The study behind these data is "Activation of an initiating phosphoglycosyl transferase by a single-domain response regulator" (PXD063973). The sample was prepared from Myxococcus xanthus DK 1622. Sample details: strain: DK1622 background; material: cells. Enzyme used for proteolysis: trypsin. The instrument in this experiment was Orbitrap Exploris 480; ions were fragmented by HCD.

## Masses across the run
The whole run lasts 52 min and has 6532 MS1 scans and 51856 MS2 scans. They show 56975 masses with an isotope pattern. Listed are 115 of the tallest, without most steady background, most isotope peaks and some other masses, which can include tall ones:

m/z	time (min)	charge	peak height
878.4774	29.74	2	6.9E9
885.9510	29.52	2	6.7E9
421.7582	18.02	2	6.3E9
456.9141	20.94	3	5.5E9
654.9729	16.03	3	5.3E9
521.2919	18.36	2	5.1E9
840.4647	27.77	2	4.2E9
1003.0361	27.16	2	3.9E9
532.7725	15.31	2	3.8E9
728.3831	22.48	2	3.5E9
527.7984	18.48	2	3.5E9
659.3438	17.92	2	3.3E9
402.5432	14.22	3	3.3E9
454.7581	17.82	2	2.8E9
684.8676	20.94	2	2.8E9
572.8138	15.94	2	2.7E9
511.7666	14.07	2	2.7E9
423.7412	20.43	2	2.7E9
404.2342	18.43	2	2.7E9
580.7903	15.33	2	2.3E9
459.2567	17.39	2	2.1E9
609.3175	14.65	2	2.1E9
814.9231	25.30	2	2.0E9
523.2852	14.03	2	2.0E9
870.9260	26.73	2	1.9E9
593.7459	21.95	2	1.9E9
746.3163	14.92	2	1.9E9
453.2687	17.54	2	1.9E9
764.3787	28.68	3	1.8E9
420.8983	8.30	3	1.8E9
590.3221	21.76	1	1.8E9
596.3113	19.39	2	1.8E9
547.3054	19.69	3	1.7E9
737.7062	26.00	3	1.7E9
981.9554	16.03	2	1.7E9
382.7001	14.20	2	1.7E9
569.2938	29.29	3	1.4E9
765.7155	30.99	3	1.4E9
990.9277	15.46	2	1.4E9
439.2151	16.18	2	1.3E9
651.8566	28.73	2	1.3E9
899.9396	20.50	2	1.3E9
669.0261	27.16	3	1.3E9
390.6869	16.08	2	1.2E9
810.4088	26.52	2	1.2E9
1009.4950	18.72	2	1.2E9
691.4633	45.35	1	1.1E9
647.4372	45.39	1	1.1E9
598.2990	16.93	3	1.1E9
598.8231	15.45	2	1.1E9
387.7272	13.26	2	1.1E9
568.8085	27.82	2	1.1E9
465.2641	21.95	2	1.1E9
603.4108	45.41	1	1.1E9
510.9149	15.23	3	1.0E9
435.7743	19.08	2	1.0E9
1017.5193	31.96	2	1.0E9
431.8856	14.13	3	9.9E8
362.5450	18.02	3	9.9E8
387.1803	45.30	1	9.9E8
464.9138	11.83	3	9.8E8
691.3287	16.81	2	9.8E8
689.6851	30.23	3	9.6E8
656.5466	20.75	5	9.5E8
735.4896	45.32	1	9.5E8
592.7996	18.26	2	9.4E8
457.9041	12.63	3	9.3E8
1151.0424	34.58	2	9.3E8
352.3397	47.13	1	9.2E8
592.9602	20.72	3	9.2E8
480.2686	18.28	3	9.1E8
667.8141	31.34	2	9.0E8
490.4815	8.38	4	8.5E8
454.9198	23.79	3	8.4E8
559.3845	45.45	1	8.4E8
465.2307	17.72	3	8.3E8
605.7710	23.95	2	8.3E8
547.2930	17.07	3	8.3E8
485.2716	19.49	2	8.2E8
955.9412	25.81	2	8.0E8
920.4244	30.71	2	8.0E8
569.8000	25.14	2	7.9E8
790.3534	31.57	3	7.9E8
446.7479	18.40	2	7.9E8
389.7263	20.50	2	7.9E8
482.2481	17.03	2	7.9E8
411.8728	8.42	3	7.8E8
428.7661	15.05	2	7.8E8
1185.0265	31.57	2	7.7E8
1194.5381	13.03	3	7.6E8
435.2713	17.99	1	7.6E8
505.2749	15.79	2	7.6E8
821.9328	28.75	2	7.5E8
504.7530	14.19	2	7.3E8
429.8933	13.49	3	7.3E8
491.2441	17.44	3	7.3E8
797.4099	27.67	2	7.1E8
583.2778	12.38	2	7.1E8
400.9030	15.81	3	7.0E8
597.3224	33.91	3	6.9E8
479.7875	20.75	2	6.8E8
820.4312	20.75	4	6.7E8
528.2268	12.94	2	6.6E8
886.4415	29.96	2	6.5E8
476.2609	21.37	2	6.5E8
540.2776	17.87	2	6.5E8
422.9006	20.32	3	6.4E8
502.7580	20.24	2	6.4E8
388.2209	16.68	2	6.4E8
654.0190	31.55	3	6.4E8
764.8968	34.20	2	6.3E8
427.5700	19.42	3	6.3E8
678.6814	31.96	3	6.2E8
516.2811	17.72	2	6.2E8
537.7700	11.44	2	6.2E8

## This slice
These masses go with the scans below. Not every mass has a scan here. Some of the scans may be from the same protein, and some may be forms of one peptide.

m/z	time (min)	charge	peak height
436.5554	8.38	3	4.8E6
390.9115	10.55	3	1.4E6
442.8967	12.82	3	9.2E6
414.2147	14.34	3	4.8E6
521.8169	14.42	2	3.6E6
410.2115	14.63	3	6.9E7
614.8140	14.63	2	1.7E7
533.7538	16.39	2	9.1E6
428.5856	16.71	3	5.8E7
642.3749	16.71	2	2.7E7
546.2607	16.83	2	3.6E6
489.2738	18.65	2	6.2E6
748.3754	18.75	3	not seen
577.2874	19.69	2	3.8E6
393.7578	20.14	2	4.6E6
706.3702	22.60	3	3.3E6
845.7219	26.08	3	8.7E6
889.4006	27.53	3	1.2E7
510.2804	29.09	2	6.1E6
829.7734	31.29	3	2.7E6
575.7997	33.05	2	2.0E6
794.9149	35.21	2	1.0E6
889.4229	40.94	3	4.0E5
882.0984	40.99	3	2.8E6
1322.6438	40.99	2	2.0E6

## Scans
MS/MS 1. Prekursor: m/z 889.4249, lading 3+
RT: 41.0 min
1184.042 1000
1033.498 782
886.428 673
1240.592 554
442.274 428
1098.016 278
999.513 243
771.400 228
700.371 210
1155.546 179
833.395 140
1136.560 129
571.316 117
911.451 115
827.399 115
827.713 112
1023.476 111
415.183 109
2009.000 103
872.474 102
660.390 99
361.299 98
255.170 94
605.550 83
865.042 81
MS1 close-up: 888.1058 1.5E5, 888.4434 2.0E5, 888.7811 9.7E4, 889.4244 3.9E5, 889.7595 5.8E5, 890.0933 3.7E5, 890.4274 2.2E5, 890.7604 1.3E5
Peak annotations: int IGDE = 415.183 | y4 = 442.274 | y5 = 571.316 | y6 = 700.371 | y7 = 771.400 | b8-H2O = 827.399 | y15²⁺ = 833.395 | y8 = 886.428 | y17²⁺ = 911.451 | y9 = 999.513 | y19²⁺ = 1033.498 | y20²⁺ = 1098.016 | y21²⁺ = 1155.546 | y22²⁺ = 1184.042 | y23²⁺ = 1240.592
Peptide matches:
1. SVIGDEPFGVLLGDDMIDAEEPGIR with a sodium ion in place of a proton (+21.982 Da) (unlocalised) (very likely)
Source protein: UTP--glucose-1-phosphate uridylyltransferase (galU, Q1DCE1)

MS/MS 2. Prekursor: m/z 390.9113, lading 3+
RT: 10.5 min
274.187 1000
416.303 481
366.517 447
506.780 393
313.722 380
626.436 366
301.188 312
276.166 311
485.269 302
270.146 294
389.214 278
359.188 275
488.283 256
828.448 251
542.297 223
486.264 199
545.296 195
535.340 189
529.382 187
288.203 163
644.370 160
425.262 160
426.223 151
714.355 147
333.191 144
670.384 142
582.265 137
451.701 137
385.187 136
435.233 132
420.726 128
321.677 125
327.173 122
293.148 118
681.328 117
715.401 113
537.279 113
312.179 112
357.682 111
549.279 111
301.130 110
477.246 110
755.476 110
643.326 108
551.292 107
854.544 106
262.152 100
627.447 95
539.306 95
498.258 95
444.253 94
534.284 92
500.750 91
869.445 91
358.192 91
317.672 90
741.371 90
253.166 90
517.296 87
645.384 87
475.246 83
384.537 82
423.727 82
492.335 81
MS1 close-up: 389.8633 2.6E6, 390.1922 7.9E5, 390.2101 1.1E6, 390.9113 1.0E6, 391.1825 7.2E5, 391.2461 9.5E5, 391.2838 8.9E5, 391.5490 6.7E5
Peak annotations: y5²⁺ = 313.722 | b6²⁺ = 321.677 | a5 = 517.296 | y4 = 529.382 | y9²⁺ = 535.340 | b5 = 545.296 | y5 = 626.436 | y6 = 755.476 | y7 = 854.544
Peptide matches:
1. TSKVEPLIRK (near certain)
Source protein: UTP--glucose-1-phosphate uridylyltransferase (galU, Q1DCE1)
Probably co-isolated: TTNHAGVVDVR (3+, m/z 390.21): y2 = 274.187 | y3 = 389.214 | y4 = 488.283 | b6 = 582.265 | y6 = 644.370 | b7 = 681.328

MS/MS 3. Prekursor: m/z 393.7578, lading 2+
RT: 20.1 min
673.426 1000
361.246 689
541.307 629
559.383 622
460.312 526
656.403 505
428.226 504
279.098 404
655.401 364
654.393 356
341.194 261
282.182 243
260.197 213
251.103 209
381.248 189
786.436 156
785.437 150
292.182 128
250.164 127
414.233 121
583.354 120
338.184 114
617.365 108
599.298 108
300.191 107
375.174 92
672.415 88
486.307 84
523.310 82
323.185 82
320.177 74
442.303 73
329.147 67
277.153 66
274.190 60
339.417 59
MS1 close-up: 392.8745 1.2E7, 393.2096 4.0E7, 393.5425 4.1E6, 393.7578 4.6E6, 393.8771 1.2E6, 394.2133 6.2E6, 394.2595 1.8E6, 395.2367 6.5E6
Peak annotations: y2 = 260.197 | int VVT-H2O = 282.182 | int VVT = 300.191 | y3 = 361.246 | int NVVT = 414.233 | y4-H2O = 442.303 | y4 = 460.312 | y5 = 559.383 | y6-NH3 = 656.403 | y6 = 673.426
Peptide matches:
1. LNVVTLK (very likely)
Source protein: Sigma-54 dependent transcriptional regulator, Fis family (MXAN_4020, Q1D574)
Probably co-isolated: IYDMILSHGK (3+, m/z 392.87): b2 = 277.153 | y3 = 341.194 | y4 = 428.226 | y5 = 541.307 | y6 = 654.393 | y7 = 785.437

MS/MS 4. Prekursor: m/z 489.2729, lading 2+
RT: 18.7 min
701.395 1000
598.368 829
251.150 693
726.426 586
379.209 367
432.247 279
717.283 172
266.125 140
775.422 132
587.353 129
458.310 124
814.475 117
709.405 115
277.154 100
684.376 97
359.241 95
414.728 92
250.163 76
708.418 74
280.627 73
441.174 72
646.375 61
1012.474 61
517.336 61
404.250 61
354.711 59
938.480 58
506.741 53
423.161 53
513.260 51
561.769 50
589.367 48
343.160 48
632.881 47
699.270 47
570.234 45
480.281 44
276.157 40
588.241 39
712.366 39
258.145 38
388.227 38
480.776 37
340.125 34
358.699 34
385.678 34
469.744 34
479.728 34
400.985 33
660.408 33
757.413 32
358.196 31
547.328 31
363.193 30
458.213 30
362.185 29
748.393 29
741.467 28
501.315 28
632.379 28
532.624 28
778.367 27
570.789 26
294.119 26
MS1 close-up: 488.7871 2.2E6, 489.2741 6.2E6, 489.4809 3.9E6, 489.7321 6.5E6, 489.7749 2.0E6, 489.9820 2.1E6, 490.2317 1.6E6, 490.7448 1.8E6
Peak annotations: b2 = 277.154 | int NEV = 343.160 | y3 = 359.241 | y4 = 458.310 | y5 = 587.353 | y6-NH3 = 684.376 | y6 = 701.395 | y7 = 814.475
Peptide matches:
1. YINEVLAR (near certain)
Source protein: Sigma-54 dependent transcriptional regulator, Fis family (MXAN_4020, Q1D574)
Probably co-isolated: DSHTFEVNSYEELKEK (4+, m/z 489.48): y2 = 276.157 | b3 = 340.125 | y3 = 404.250 | b4 = 441.174 | y4 = 517.336 | b5 = 588.241 | y5 = 646.375 | b6 = 717.283 | y6 = 775.422 | y7 = 938.480

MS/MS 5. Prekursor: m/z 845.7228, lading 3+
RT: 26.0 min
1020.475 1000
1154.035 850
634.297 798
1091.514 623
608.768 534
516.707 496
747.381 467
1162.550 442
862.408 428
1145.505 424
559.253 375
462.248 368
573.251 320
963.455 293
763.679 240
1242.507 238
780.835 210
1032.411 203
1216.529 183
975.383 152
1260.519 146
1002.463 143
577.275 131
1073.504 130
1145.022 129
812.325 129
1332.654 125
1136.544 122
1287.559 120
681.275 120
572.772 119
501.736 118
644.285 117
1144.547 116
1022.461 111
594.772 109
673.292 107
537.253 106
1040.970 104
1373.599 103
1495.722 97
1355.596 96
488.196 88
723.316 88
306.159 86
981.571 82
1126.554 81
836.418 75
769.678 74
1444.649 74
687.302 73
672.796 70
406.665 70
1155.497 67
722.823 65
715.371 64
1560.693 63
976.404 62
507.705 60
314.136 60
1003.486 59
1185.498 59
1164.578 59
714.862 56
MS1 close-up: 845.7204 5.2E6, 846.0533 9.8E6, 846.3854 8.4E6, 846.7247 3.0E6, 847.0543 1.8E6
Peak annotations: y2 = 306.159 | int PES = 314.136 | y4 = 462.248 | y10-H2O²⁺ = 501.736 | y11-H2O²⁺ = 537.253 | y12-H2O²⁺ = 572.772 | y5 = 577.275 | y6 = 634.297 | b12²⁺ = 687.302 | b13²⁺ = 722.823 | y7 = 747.381 | y22³⁺ = 769.678 | y8 = 862.408 | y9 = 963.455 | y10-H2O = 1002.463 | y10 = 1020.475 | y20²⁺ = 1040.970 | y11-H2O = 1073.504 | y11 = 1091.514 | y12-H2O = 1144.547 | y22-H2O²⁺ = 1145.022 | y12 = 1162.550 | b10-H2O = 1185.498 | b11-H2O = 1242.507 | b11 = 1260.519 | y14 = 1332.654 | b12-H2O = 1355.596 | b12 = 1373.599 | b13 = 1444.649 | y15 = 1495.722
Peptide matches:
1. EVPESETHMYGIAAGTDLGDGVMR (near certain)
Source protein: UTP--glucose-1-phosphate uridylyltransferase (galU, Q1DCE1)

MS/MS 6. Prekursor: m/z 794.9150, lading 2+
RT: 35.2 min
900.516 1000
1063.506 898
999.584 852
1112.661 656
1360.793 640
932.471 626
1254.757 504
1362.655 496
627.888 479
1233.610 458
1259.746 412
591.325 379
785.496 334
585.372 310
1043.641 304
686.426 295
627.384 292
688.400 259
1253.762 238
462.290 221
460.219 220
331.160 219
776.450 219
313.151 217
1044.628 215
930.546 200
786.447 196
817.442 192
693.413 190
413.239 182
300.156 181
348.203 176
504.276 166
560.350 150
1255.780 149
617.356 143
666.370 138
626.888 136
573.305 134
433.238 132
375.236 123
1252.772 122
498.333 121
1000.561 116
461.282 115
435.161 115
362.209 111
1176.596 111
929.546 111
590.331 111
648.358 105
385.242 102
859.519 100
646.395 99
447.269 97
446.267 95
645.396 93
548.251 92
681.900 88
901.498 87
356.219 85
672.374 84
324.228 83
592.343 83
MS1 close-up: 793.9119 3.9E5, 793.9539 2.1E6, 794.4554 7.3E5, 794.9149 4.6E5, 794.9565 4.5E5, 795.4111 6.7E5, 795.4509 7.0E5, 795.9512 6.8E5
Peak annotations: int LEG = 300.156 | b3 = 356.219 | y3 = 375.236 | a4 = 385.242 | b4 = 413.239 | y4 = 504.276 | y5 = 617.356 | y6 = 688.400 | y7 = 817.442 | y8 = 932.471 | y9 = 1063.506 | y10 = 1176.596 | y11 = 1233.610 | y12 = 1362.655
Peptide matches:
1. LLEGLMDEAIEVTR (near certain)
Source protein: Sigma-54 dependent transcriptional regulator, Fis family (MXAN_4020, Q1D574)
Probably co-isolated: TQTFLVDVTPLSLR (2+, m/z 795.45): b3 = 331.160 | y5 = 585.372 | y8 = 900.516 | y9 = 999.584 | y10 = 1112.661

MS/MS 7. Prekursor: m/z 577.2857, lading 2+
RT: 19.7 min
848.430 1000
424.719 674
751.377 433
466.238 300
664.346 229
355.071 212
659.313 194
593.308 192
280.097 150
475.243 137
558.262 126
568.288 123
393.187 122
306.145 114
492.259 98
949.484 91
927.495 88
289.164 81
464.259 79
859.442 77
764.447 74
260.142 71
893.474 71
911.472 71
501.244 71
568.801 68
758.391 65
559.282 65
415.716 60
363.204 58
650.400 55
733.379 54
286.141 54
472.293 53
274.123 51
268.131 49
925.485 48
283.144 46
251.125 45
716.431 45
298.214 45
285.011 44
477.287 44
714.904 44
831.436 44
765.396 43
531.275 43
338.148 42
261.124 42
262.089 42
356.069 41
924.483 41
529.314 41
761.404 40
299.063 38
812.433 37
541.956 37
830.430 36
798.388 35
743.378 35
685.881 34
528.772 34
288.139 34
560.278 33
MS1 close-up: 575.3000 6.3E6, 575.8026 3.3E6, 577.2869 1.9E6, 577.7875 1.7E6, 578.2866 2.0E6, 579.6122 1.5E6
Peak annotations: int TPS-H2O = 268.131 | int TPS = 286.141 | b3 = 306.145 | y8-H2O²⁺ = 415.716 | y8²⁺ = 424.719 | y9-H2O²⁺ = 466.238 | y9²⁺ = 475.243 | y4 = 492.259 | parent-H2O²⁺ = 568.288 | y5 = 593.308 | y6 = 664.346 | b8-H2O = 743.378 | y7 = 751.377 | y9 = 949.484
Peptide matches:
1. GFTPSATVSMR (near certain)
Source protein: Sigma-54 dependent transcriptional regulator, Fis family (MXAN_4020, Q1D574)

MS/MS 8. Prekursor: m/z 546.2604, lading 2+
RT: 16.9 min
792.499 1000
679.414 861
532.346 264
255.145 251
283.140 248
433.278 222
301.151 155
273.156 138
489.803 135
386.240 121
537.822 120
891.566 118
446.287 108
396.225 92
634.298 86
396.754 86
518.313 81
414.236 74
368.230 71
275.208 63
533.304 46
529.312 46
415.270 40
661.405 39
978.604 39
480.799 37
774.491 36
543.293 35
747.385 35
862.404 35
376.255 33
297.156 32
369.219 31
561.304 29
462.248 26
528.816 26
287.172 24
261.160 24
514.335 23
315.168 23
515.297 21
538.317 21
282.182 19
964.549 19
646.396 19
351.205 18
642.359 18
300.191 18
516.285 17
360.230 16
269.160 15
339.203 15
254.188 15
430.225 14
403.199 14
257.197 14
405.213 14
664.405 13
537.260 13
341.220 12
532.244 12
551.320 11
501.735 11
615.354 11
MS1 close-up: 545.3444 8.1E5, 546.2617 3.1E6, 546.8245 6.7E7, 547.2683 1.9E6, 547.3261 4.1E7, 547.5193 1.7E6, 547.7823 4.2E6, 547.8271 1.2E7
Against scan 5, the neutral mass is about 1443.64 Da lighter. Shared peaks include that scan's y4, y6, y7 and y8.
Peak annotations: y4 = 462.248 | y10-H2O²⁺ = 501.735 | parent-H2O²⁺ = 537.260 | y6 = 634.298 | y7 = 747.385 | y8 = 862.404
Peptide matches:
1. AGTDLGDGVMR (likely)
Source protein: UTP--glucose-1-phosphate uridylyltransferase (galU, Q1DCE1), if the peptide is right

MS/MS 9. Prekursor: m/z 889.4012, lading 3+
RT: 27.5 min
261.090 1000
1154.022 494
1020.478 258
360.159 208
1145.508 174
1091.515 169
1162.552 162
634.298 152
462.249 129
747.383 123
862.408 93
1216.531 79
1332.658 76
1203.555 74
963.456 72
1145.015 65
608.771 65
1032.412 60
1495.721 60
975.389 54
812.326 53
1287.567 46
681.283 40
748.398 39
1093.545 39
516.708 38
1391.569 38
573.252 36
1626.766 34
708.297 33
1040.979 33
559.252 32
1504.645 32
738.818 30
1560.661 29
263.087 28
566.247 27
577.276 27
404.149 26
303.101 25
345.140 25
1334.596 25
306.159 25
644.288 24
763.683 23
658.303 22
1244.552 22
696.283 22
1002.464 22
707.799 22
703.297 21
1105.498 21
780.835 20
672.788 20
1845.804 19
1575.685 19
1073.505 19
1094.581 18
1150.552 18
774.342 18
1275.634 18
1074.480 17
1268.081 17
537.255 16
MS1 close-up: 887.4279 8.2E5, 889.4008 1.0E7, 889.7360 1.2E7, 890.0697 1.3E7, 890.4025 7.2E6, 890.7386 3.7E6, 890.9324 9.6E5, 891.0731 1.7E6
Against scan 5, this peptide measures about 131.04 Da heavier. The peaks in common include that scan's y8, y9, y10, y11, y12, y14, y15 and y20²⁺. Shifted by that mass: scan 5's b11 to 1391.569 (b12 here), b12 to 1504.645 (b13 here), b13 to 1575.685 (b14 here).
Peak annotations: b2 = 261.090 | y2 = 306.159 | int AGTD = 345.140 | b3 = 360.159 | y4 = 462.249 | y11-H2O²⁺ = 537.255 | y5 = 577.276 | y6 = 634.298 | int PESETH = 681.283 | b12²⁺ = 696.283 | y7 = 747.383 | y8 = 862.408 | y9 = 963.456 | y10-H2O = 1002.464 | y10 = 1020.478 | y20²⁺ = 1040.979 | y11-H2O = 1073.505 | y11-NH3 = 1074.480 | y11 = 1091.515 | y21²⁺ = 1105.498 | y22-H2O²⁺ = 1145.015 | y22-H2O²⁺ iso1 = 1145.508 | y22²⁺ = 1154.022 | y12 = 1162.552 | y23²⁺ = 1203.555 | y24²⁺ = 1268.081 | y13 = 1275.634 | y14 = 1332.658 | b12 = 1391.569 | y15 = 1495.721 | b13 = 1504.645 | b14 = 1575.685 | y16 = 1626.766
Peptide matches:
1. MEVPESETHMYGIAAGTDLGDGVMR (near certain)
Source protein: UTP--glucose-1-phosphate uridylyltransferase (galU, Q1DCE1)

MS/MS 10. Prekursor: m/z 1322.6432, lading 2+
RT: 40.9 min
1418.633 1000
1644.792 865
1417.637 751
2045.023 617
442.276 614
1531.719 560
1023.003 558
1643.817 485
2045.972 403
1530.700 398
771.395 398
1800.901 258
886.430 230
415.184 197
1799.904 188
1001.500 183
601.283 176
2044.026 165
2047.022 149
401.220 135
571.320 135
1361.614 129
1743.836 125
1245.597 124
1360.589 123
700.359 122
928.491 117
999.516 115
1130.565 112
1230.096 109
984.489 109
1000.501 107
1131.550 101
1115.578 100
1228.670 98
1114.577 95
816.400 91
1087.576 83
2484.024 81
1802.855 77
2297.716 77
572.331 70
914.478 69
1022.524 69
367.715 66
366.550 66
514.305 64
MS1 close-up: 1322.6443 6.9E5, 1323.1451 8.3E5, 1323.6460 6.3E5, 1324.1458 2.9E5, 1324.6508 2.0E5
Relative to scan 1, the neutral mass is about 21.98 Da lighter. The peaks in common include that scan's y4, y5, y6, y7, y8 and y9. Moved by the same mass, divided by the ion's charge: that scan's y19²⁺ to 1022.524.
Peak annotations: int PFGV = 401.220 | int IGDE = 415.184 | y4 = 442.276 | int PFGVL = 514.305 | y5 = 571.320 | b6 = 601.283 | y6 = 700.359 | y7 = 771.395 | y8 = 886.430 | y9 = 999.516 | b10 = 1001.500 | y19²⁺ = 1022.524 | b11 = 1114.577 | b11 iso1 = 1115.578 | y10 = 1130.565 | y11 = 1245.597 | y12 = 1360.589 | y13 = 1417.637 | y13 iso1 = 1418.633 | y14 = 1530.700 | y15 = 1643.817 | y17 = 1799.904 | y17 iso1 = 1800.901 | y19 = 2044.026
Peptide matches:
1. SVIGDEPFGVLLGDDMIDAEEPGIR (near certain)
Source protein: UTP--glucose-1-phosphate uridylyltransferase (galU, Q1DCE1)

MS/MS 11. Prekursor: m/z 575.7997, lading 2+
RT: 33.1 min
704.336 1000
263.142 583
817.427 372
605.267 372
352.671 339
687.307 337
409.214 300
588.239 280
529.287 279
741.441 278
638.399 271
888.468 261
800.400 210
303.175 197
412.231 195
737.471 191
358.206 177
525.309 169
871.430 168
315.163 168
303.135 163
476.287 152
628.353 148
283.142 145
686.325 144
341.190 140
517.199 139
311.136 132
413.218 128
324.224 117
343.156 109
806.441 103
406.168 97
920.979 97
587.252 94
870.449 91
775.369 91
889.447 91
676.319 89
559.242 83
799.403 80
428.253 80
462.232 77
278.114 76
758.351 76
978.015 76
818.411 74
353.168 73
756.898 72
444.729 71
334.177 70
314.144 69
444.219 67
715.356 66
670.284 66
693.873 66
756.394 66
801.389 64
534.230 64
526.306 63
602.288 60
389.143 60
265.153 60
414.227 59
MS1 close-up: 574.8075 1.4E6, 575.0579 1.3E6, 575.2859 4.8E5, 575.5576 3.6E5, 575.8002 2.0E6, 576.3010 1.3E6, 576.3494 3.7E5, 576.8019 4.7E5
Peak annotations: y2 = 263.142 | int YN = 278.114 | int NQA = 314.144 | y3 = 334.177 | b3-NH3 = 389.143 | b3 = 406.168 | b4-NH3 = 517.199 | b4 = 534.230 | b5-H2O = 587.252 | b5-NH3 = 588.239 | b5 = 605.267 | b6-H2O = 686.325 | b6-NH3 = 687.307 | b6 = 704.336 | b7-H2O = 799.403 | b7-NH3 = 800.400 | b7 = 817.427 | b8-H2O = 870.449 | b8-NH3 = 871.430 | b8 = 888.468
Peptide matches:
1. QYNQAVIALM (near certain)
Source protein: UTP--glucose-1-phosphate uridylyltransferase (galU, Q1DCE1)

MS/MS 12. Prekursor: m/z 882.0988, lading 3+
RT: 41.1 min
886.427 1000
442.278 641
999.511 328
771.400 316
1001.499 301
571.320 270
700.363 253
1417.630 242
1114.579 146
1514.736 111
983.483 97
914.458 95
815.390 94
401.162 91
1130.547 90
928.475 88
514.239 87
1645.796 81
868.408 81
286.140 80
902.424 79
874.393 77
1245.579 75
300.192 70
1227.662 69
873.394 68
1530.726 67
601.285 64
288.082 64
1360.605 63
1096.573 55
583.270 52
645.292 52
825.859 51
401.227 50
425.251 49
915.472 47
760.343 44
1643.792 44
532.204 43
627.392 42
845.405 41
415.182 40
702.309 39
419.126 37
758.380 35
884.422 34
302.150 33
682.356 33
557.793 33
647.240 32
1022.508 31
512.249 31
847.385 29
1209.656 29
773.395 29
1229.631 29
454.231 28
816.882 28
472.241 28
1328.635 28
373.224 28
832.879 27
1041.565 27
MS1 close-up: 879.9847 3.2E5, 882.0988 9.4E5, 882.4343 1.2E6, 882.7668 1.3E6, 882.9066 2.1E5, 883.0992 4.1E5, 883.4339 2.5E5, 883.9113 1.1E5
Same neutral mass as scan 10, at another charge and at about the same time. The peaks in common include scan 10's y8, y9, y10, y11, y12, y13, y15 and y19²⁺.
Peak annotations: int IGD = 286.140 | int GDD = 288.082 | b3 = 300.192 | int PFG = 302.150 | int IGDE = 415.182 | int GDDM = 419.126 | y4-NH3 = 425.251 | y4 = 442.278 | b5-H2O = 454.231 | b5 = 472.241 | y5 = 571.320 | b6-H2O = 583.270 | b6 = 601.285 | int PFGVLL = 627.392 | y6-H2O = 682.356 | y6 = 700.363 | y7 = 771.400 | b8 = 845.405 | b9-H2O = 884.422 | y8 = 886.427 | b9 = 902.424 | b10-H2O = 983.483 | y9 = 999.511 | b10 = 1001.499 | y19²⁺ = 1022.508 | b11-H2O = 1096.573 | b11 = 1114.579 | y10 = 1130.547 | b12-H2O = 1209.656 | b12 = 1227.662 | y11 = 1245.579 | y12 = 1360.605 | y13 = 1417.630 | b15 = 1514.736 | y15 = 1643.792
Peptide matches:
1. SVIGDEPFGVLLGDDMIDAEEPGIR (near certain)
Source protein: UTP--glucose-1-phosphate uridylyltransferase (galU, Q1DCE1)

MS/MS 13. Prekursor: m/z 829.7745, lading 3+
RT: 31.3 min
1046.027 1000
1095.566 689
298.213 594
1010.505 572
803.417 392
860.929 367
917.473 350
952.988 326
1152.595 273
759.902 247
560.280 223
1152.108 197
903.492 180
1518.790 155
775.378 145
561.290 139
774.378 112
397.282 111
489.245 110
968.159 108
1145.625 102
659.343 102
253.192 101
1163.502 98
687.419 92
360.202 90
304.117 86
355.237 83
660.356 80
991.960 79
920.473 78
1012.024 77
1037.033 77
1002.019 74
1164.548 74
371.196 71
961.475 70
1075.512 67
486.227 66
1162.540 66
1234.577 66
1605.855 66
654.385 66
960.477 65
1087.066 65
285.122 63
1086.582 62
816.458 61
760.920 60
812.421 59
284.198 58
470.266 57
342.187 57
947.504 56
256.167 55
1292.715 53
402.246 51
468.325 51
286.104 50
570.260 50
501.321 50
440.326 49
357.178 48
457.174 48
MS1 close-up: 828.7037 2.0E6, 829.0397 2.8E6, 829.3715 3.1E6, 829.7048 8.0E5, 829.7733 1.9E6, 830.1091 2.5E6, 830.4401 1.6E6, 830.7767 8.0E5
Peak annotations: int IVA = 284.198 | b3 = 298.213 | int VADA = 357.178 | int ADAL = 371.196 | b4 = 397.282 | y3 = 402.246 | a5 = 440.326 | b5 = 468.325 | y4 = 501.321 | b7 = 654.385 | y6 = 687.419 | y13²⁺ = 759.902 | y14²⁺ = 803.417 | y7 = 816.458 | y15²⁺ = 860.929 | y8 = 903.492 | y16²⁺ = 917.473 | y17²⁺ = 952.988 | y18²⁺ = 1010.505 | y19-H2O²⁺ = 1037.033 | y19²⁺ = 1046.027 | y20²⁺ = 1095.566 | y10 = 1145.625 | y21²⁺ = 1152.108 | y11 = 1292.715 | y13 = 1518.790 | y14 = 1605.855
Peptide matches:
1. ALIVADALDSPEFNKSESVVNLR (near certain)
Source protein: Sigma-54 dependent transcriptional regulator, Fis family (MXAN_4020, Q1D574)
Probably co-isolated: SDTLSPMLYDQASDWDVAEANR (3+, m/z 828.70): b3 = 304.117 | y3 = 360.202 | y4 = 489.245 | y5 = 560.280 | y7 = 774.378

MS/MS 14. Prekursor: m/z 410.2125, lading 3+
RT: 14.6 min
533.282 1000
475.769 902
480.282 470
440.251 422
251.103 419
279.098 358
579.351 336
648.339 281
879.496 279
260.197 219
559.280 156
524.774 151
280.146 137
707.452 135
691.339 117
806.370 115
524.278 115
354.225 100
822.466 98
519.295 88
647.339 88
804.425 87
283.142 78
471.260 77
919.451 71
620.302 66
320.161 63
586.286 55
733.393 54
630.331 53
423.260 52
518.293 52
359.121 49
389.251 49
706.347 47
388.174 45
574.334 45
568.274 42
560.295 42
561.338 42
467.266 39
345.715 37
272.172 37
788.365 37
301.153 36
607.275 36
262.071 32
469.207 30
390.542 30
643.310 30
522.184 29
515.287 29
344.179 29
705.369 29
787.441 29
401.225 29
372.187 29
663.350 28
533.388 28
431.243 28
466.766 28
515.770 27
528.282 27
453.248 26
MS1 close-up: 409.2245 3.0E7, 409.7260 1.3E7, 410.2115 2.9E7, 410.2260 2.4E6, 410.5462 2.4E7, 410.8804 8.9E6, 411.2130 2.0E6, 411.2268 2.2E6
Peak annotations: a2 = 251.103 | y2 = 260.197 | b2 = 279.098 | int GDK = 301.153 | int VGY = 320.161 | y6-NH3²⁺ = 345.715 | y6²⁺ = 354.225 | int DAGD = 359.121 | int AGDK = 372.187 | y3 = 423.260 | y8-H2O²⁺ = 431.243 | y8²⁺ = 440.251 | y9-H2O²⁺ = 466.766 | y9²⁺ = 475.769 | y4 = 480.282 | b5 = 522.184 | y10-H2O²⁺ = 524.278 | y10-NH3²⁺ = 524.774 | y10²⁺ = 533.282 | y5 = 579.351 | y6 = 707.452 | b8-H2O = 788.365 | b8 = 806.370 | y7 = 822.466 | y8 = 879.496
Peptide matches:
1. YDAGDKVGYLK (near certain)
Source protein: UTP--glucose-1-phosphate uridylyltransferase (galU, Q1DCE1)

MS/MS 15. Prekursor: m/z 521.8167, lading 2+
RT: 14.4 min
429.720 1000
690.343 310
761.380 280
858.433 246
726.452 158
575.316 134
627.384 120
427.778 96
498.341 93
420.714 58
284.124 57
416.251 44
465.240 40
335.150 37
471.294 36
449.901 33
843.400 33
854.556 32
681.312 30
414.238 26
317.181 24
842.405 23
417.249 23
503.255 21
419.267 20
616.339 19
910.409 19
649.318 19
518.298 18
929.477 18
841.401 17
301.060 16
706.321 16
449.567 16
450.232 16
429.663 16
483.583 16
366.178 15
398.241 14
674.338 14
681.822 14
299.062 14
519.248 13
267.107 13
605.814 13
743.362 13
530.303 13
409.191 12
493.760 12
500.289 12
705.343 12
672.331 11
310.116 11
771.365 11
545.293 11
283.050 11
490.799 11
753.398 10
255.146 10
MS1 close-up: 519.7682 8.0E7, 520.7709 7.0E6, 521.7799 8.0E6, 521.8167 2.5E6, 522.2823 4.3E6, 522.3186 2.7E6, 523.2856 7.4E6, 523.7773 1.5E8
Compared with scan 2, the neutral mass is about 128.09 Da lighter. Recurring here: scan 2's b5. Shifted by that mass, divided by the ion's charge: scan 2's y5 to 498.341 (y4 here), y6 to 627.384 (y5 here), y7 to 726.452 (y6 here), y9²⁺ to 471.294 (y8²⁺ here).
Peak annotations: b3 = 317.181 | b4-H2O = 398.241 | b4 = 416.251 | y7-NH3²⁺ = 419.267 | y7²⁺ = 427.778 | y8²⁺ = 471.294 | y4 = 498.341 | b5 = 545.293 | y5 = 627.384 | y6 = 726.452 | y7 = 854.556
Peptide matches:
1. TSKVEPLIR (near certain)
Source protein: UTP--glucose-1-phosphate uridylyltransferase (galU, Q1DCE1)

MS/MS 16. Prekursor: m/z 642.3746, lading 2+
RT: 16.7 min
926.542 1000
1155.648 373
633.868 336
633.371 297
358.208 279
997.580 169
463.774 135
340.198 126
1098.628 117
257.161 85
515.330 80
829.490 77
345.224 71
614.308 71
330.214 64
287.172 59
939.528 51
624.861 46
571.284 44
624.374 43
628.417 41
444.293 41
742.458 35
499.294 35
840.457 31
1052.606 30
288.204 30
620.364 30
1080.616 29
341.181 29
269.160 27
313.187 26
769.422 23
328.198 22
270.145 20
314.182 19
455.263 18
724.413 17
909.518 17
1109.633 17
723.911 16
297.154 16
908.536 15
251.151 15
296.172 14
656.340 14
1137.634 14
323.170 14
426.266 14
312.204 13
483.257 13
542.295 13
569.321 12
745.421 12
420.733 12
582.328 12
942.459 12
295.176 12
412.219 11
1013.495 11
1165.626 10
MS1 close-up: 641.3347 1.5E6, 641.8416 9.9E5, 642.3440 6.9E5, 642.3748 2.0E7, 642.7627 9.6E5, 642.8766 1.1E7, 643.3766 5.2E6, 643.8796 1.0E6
Peak annotations: b3-H2O = 269.160 | b3-NH3 = 270.145 | b3 = 287.172 | y3-NH3 = 328.198 | a4 = 330.214 | b4-H2O = 340.198 | b4-NH3 = 341.181 | y3 = 345.224 | b4 = 358.208 | b9-NH3²⁺ = 412.219 | b9²⁺ = 420.733 | y4 = 444.293 | b5 = 455.263 | y9²⁺ = 463.774 | int PSNLA = 483.257 | y10²⁺ = 499.294 | y5 = 515.330 | b6 = 542.295 | y12-H2O²⁺ = 569.321 | int PSNLAV = 582.328 | y6 = 628.417 | parent-H2O²⁺ = 633.371 | parent-NH3²⁺ = 633.868 | b7 = 656.340 | y7 = 742.458 | b8 = 769.422 | y8 = 829.490 | b9 = 840.457 | y9-H2O = 908.536 | y9-NH3 = 909.518 | y9 = 926.542 | b10 = 939.528 | y10 = 997.580 | b11 = 1052.606 | y11-H2O = 1080.616 | y11 = 1098.628 | b12 = 1109.633 | y12-H2O = 1137.634 | y12 = 1155.648
Peptide matches:
1. KGTAPSNLAVIGR (near certain)
Source protein: UTP--glucose-1-phosphate uridylyltransferase (galU, Q1DCE1)

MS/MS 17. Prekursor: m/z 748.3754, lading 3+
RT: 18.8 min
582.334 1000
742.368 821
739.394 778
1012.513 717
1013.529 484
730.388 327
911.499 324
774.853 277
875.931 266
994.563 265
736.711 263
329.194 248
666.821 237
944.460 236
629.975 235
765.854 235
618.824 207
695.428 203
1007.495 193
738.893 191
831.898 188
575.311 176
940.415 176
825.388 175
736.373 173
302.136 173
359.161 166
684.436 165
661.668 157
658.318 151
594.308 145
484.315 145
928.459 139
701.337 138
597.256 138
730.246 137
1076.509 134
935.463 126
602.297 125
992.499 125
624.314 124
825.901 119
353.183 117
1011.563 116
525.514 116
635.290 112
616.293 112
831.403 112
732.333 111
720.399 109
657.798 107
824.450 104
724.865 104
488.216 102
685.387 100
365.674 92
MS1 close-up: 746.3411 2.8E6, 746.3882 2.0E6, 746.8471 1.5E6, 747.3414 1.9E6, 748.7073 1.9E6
Peak annotations: y3 = 329.194 | y11²⁺ = 575.311 | y6 = 582.334 | b11²⁺ = 616.293 | y12²⁺ = 618.824 | y18³⁺ = 629.975 | b12-H2O²⁺ = 657.798 | b12²⁺ = 666.821 | y7 = 695.428 | b13-H2O²⁺ = 701.337 | y14²⁺ = 724.865 | parent-H2O³⁺ = 742.368 | b14-H2O²⁺ = 765.854 | b14²⁺ = 774.853 | y8 = 824.450 | y16²⁺ = 825.388 | b15²⁺ = 831.403 | b15²⁺ iso1 = 831.898 | y17²⁺ = 875.931 | y9 = 911.499 | y18-H2O²⁺ = 935.463 | y18²⁺ = 944.460 | y19-NH3²⁺ = 992.499 | b9 = 1007.495 | b10-H2O = 1076.509
Peptide matches:
1. ELIHTSNPDSHTSELPGVPGR (near certain)
Source protein: Sigma-54 dependent transcriptional regulator, Fis family (MXAN_4020, Q1D574)

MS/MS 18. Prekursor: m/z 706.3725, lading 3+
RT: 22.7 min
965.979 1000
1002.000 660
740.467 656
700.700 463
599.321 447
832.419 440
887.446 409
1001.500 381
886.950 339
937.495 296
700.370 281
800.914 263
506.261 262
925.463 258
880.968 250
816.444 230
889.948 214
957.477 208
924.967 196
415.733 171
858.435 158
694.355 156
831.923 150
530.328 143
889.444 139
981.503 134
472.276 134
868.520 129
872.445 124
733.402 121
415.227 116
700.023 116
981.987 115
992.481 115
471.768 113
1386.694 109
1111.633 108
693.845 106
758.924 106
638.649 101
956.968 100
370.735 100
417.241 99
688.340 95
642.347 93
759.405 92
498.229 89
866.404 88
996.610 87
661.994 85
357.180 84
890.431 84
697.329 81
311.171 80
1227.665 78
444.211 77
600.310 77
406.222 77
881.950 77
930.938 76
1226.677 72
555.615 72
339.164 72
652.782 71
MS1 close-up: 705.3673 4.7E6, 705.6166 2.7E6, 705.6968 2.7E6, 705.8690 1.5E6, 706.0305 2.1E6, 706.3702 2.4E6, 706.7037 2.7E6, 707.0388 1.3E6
Peak annotations: b3-H2O = 339.164 | b3 = 357.180 | y8-NH3²⁺ = 415.227 | parent-H2O³⁺ = 700.370 | parent-NH3³⁺ = 700.700 | y7 = 733.402 | y14²⁺ = 758.924 | y15²⁺ = 816.444 | y16-NH3²⁺ = 872.445 | y16²⁺ = 880.968 | y17²⁺ = 937.495
Peptide matches:
1. ENIEDAVEKDKISDSIIAK (likely)
Source protein: Sigma-54 dependent transcriptional regulator, Fis family (MXAN_4020, Q1D574), if the peptide is right

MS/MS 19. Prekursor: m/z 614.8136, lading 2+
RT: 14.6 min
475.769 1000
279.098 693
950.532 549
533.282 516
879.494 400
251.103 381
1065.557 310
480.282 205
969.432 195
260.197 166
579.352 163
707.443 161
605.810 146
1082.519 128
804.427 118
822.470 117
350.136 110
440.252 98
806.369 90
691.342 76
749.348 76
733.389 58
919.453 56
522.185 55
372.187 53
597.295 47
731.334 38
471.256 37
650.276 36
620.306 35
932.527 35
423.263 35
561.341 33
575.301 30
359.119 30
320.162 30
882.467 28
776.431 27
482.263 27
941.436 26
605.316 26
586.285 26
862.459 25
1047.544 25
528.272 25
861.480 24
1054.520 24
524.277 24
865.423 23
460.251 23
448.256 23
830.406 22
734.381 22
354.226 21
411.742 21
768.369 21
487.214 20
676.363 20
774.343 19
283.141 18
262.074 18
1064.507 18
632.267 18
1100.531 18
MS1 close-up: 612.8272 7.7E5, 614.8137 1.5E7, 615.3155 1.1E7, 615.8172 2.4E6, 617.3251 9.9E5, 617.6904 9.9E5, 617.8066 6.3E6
The same neutral mass as scan 14, in a different charge state and at about the same time. Recurring here: that scan's y5, y6, y6²⁺, y7, y8, y8²⁺, y9²⁺ and y10²⁺.
Peak annotations: a2 = 251.103 | y2 = 260.197 | b2 = 279.098 | int VGY = 320.162 | b3 = 350.136 | y6²⁺ = 354.226 | int DAGD = 359.119 | int AGDK = 372.187 | y7²⁺ = 411.742 | y3 = 423.263 | y8²⁺ = 440.252 | int KVGY = 448.256 | y9²⁺ = 475.769 | y4 = 480.282 | b5 = 522.185 | y10-H2O²⁺ = 524.277 | y10²⁺ = 533.282 | y5 = 579.352 | parent-H2O²⁺ = 605.810 | b6-H2O = 632.267 | b6 = 650.276 | y6 = 707.443 | b7-H2O = 731.334 | b7 = 749.348 | b8 = 806.369 | y7 = 822.470 | y8-H2O = 861.480 | y8 = 879.494 | y9-H2O = 932.527 | a9 = 941.436 | y9 = 950.532 | b9 = 969.432 | y10-H2O = 1047.544 | a10 = 1054.520 | b10-H2O = 1064.507 | y10 = 1065.557 | b10 = 1082.519
Peptide matches:
1. YDAGDKVGYLK (near certain)
Source protein: UTP--glucose-1-phosphate uridylyltransferase (galU, Q1DCE1)

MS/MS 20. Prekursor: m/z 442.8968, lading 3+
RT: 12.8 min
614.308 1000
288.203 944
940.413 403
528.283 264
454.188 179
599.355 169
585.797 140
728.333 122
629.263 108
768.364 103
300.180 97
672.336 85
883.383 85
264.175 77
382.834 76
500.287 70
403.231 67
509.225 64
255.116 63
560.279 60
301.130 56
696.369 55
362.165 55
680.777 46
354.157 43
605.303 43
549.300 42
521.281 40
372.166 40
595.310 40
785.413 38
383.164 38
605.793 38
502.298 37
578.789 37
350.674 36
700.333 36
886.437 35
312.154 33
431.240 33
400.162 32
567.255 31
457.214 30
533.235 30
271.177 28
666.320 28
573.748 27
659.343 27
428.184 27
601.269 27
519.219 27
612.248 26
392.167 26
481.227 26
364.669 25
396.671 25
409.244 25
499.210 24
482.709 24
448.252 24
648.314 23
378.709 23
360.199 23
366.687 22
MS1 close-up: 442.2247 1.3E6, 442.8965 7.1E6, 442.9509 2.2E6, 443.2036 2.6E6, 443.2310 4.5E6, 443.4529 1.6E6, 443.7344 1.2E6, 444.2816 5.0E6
Peak annotations: y2-NH3 = 271.177 | y2 = 288.203 | y5²⁺ = 300.180 | int PVD = 312.154 | b7²⁺ = 364.669 | y3 = 403.231 | int NRGE = 457.214 | y4 = 502.298 | y9²⁺ = 528.283 | y10²⁺ = 585.797 | y5 = 599.355 | y11-H2O²⁺ = 605.303 | y11-NH3²⁺ = 605.793 | y11²⁺ = 614.308 | b7 = 728.333 | y7 = 785.413
Peptide matches:
1. VGDNRGEPVDIR (near certain)
Source protein: Sigma-54 dependent transcriptional regulator, Fis family (MXAN_4020, Q1D574)

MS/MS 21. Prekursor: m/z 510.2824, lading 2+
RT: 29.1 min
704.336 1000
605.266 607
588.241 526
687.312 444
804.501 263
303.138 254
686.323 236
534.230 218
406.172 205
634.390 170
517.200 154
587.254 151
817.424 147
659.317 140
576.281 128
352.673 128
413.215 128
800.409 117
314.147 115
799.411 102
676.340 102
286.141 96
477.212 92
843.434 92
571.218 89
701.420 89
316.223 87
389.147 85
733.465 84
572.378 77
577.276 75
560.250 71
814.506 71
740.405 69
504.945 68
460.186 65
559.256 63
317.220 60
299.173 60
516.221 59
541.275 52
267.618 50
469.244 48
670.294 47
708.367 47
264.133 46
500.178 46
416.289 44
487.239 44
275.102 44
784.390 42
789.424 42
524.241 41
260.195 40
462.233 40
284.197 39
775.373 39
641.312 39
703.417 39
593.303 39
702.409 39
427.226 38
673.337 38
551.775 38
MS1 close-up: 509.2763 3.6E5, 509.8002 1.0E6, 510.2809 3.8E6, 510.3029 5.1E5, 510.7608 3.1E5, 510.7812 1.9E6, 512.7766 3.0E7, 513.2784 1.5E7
Compared with scan 11, the neutral mass is about 131.03 Da lighter. Recurring here: scan 11's b3, b4, b5, b6 and b7.
Peak annotations: a2 = 264.133 | b2-NH3 = 275.102 | int AVI = 284.197 | int QAV = 299.173 | int NQA = 314.147 | y3 = 316.223 | b3-NH3 = 389.147 | b3 = 406.172 | int NQAV = 413.215 | int YNQA = 477.212 | b4-H2O = 516.221 | b4-NH3 = 517.200 | b4 = 534.230 | a5 = 577.276 | b5-H2O = 587.254 | b5-NH3 = 588.241 | b5 = 605.266 | a6 = 676.340 | b6-H2O = 686.323 | b6-NH3 = 687.312 | b6 = 704.336 | a7 = 789.424 | b7-H2O = 799.411 | b7 = 817.424
Peptide matches:
1. QYNQAVIAL (very likely)
Source protein: UTP--glucose-1-phosphate uridylyltransferase (galU, Q1DCE1)

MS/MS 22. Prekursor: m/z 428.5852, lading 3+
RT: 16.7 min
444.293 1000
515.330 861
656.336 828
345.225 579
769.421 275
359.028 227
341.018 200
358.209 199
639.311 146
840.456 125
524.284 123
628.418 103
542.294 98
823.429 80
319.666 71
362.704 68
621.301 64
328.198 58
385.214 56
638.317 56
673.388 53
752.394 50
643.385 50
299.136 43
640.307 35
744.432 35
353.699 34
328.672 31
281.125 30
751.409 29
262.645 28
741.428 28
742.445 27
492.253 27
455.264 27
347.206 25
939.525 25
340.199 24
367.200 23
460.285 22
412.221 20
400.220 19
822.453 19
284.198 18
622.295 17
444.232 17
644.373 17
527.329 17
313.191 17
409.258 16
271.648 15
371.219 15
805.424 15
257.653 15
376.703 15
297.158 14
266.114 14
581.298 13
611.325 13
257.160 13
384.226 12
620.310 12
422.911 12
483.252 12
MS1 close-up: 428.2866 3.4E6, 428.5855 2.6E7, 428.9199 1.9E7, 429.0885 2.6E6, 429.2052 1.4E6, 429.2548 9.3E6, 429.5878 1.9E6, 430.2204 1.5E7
The same neutral mass as scan 16, at another charge and at about the same time. The peaks in common include that scan's b7, b8, b9, b10, y3, y4, y5 and y6.
Peak annotations: b6-H2O²⁺ = 262.645 | b6²⁺ = 271.648 | int PSN-H2O = 281.125 | int LAV = 284.198 | int PSN = 299.136 | b7-H2O²⁺ = 319.666 | y3-NH3 = 328.198 | b7²⁺ = 328.672 | b4-H2O = 340.199 | y3 = 345.225 | b4 = 358.209 | b8-NH3²⁺ = 376.703 | b8²⁺ = 385.214 | b9-NH3²⁺ = 412.221 | parent-NH3³⁺ = 422.911 | y4 = 444.293 | b5 = 455.264 | y5 = 515.330 | b6-H2O = 524.284 | b6 = 542.294 | y6 = 628.418 | b7-NH3 = 639.311 | b7 = 656.336 | a8 = 741.428 | b8-H2O = 751.409 | b8-NH3 = 752.394 | b8 = 769.421 | b9-H2O = 822.453 | b9-NH3 = 823.429 | b9 = 840.456 | b10 = 939.525
Peptide matches:
1. KGTAPSNLAVIGR (near certain)
Source protein: UTP--glucose-1-phosphate uridylyltransferase (galU, Q1DCE1)

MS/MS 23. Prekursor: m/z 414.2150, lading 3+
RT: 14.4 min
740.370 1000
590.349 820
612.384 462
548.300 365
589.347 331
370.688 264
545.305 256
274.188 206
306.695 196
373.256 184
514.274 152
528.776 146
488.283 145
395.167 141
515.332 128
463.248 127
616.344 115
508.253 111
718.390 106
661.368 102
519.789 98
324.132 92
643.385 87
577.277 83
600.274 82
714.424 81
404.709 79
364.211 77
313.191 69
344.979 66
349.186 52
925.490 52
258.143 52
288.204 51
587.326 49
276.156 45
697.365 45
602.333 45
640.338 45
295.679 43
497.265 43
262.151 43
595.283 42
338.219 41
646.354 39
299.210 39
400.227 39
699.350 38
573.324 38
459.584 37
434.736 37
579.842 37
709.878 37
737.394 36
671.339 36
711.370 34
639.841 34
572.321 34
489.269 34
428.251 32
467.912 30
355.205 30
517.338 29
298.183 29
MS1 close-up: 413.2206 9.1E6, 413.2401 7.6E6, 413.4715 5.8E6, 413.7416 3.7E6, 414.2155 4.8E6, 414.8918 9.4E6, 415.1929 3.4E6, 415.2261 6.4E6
Peak annotations: y2 = 274.188 | b3 = 324.132 | y3 = 373.256 | b4 = 395.167 | y4 = 488.283 | b5 = 508.253 | y5 = 545.305 | b6-H2O = 577.277 | b6 = 595.283 | y6 = 646.354
Peptide matches:
1. DAHALSTGDVVR (near certain)
Source protein: Sigma-54 dependent transcriptional regulator, Fis family (MXAN_4020, Q1D574)

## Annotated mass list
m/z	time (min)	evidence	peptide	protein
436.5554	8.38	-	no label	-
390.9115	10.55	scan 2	TSKVEPLIRK	galU
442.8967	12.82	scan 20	VGDNRGEPVDIR	Sigma-54 dependent transcriptional regulator, Fis family (Q1D574)
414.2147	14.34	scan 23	DAHALSTGDVVR	Sigma-54 dependent transcriptional regulator, Fis family (Q1D574)
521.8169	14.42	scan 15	TSKVEPLIR	galU
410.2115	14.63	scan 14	YDAGDKVGYLK	galU
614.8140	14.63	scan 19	YDAGDKVGYLK	galU
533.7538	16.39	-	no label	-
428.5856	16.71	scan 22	KGTAPSNLAVIGR	galU
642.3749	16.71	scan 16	KGTAPSNLAVIGR	galU
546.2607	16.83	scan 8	AGTDLGDGVMR (uncertain)	galU, if the peptide is right
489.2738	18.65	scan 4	YINEVLAR	Sigma-54 dependent transcriptional regulator, Fis family (Q1D574)
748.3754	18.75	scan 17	ELIHTSNPDSHTSELPGVPGR	Sigma-54 dependent transcriptional regulator, Fis family (Q1D574)
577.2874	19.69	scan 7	GFTPSATVSMR	Sigma-54 dependent transcriptional regulator, Fis family (Q1D574)
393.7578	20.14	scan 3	LNVVTLK	Sigma-54 dependent transcriptional regulator, Fis family (Q1D574)
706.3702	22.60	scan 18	ENIEDAVEKDKISDSIIAK (uncertain)	Sigma-54 dependent transcriptional regulator, Fis family (Q1D574), if the peptide is right
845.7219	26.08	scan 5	EVPESETHMYGIAAGTDLGDGVMR	galU
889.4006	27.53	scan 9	MEVPESETHMYGIAAGTDLGDGVMR	galU
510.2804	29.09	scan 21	QYNQAVIAL	galU
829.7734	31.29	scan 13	ALIVADALDSPEFNKSESVVNLR	Sigma-54 dependent transcriptional regulator, Fis family (Q1D574)
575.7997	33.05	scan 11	QYNQAVIALM	galU
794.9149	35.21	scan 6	LLEGLMDEAIEVTR	Sigma-54 dependent transcriptional regulator, Fis family (Q1D574)
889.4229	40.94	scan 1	SVIGDEPFGVLLGDDMIDAEEPGIR, carrying a sodium ion in place of a proton (+21.982 Da) at an undetermined site	galU
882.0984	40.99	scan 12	SVIGDEPFGVLLGDDMIDAEEPGIR	galU
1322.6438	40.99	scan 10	SVIGDEPFGVLLGDDMIDAEEPGIR	galU

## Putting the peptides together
- Scans 1, 2, 5, 9, 10, 11, 12, 14, 15, 16, 19, 21 and 22: 9 peptides of UTP--glucose-1-phosphate uridylyltransferase (galU, Q1DCE1). These scans cover residues 5-14, 127-151, 159-192, 202-214 and 261-271 of its 300 residues. Scan 8 may belong here too.
- Scans 3, 4, 6, 7, 13, 17, 20 and 23: 8 peptides of Sigma-54 dependent transcriptional regulator, Fis family (MXAN_4020, Q1D574). These scans cover residues 71-82, 108-128, 152-165, 215-237, 438-449, 475-481, 513-523 and 579-586 of its 630 residues. Scan 18 may belong here too.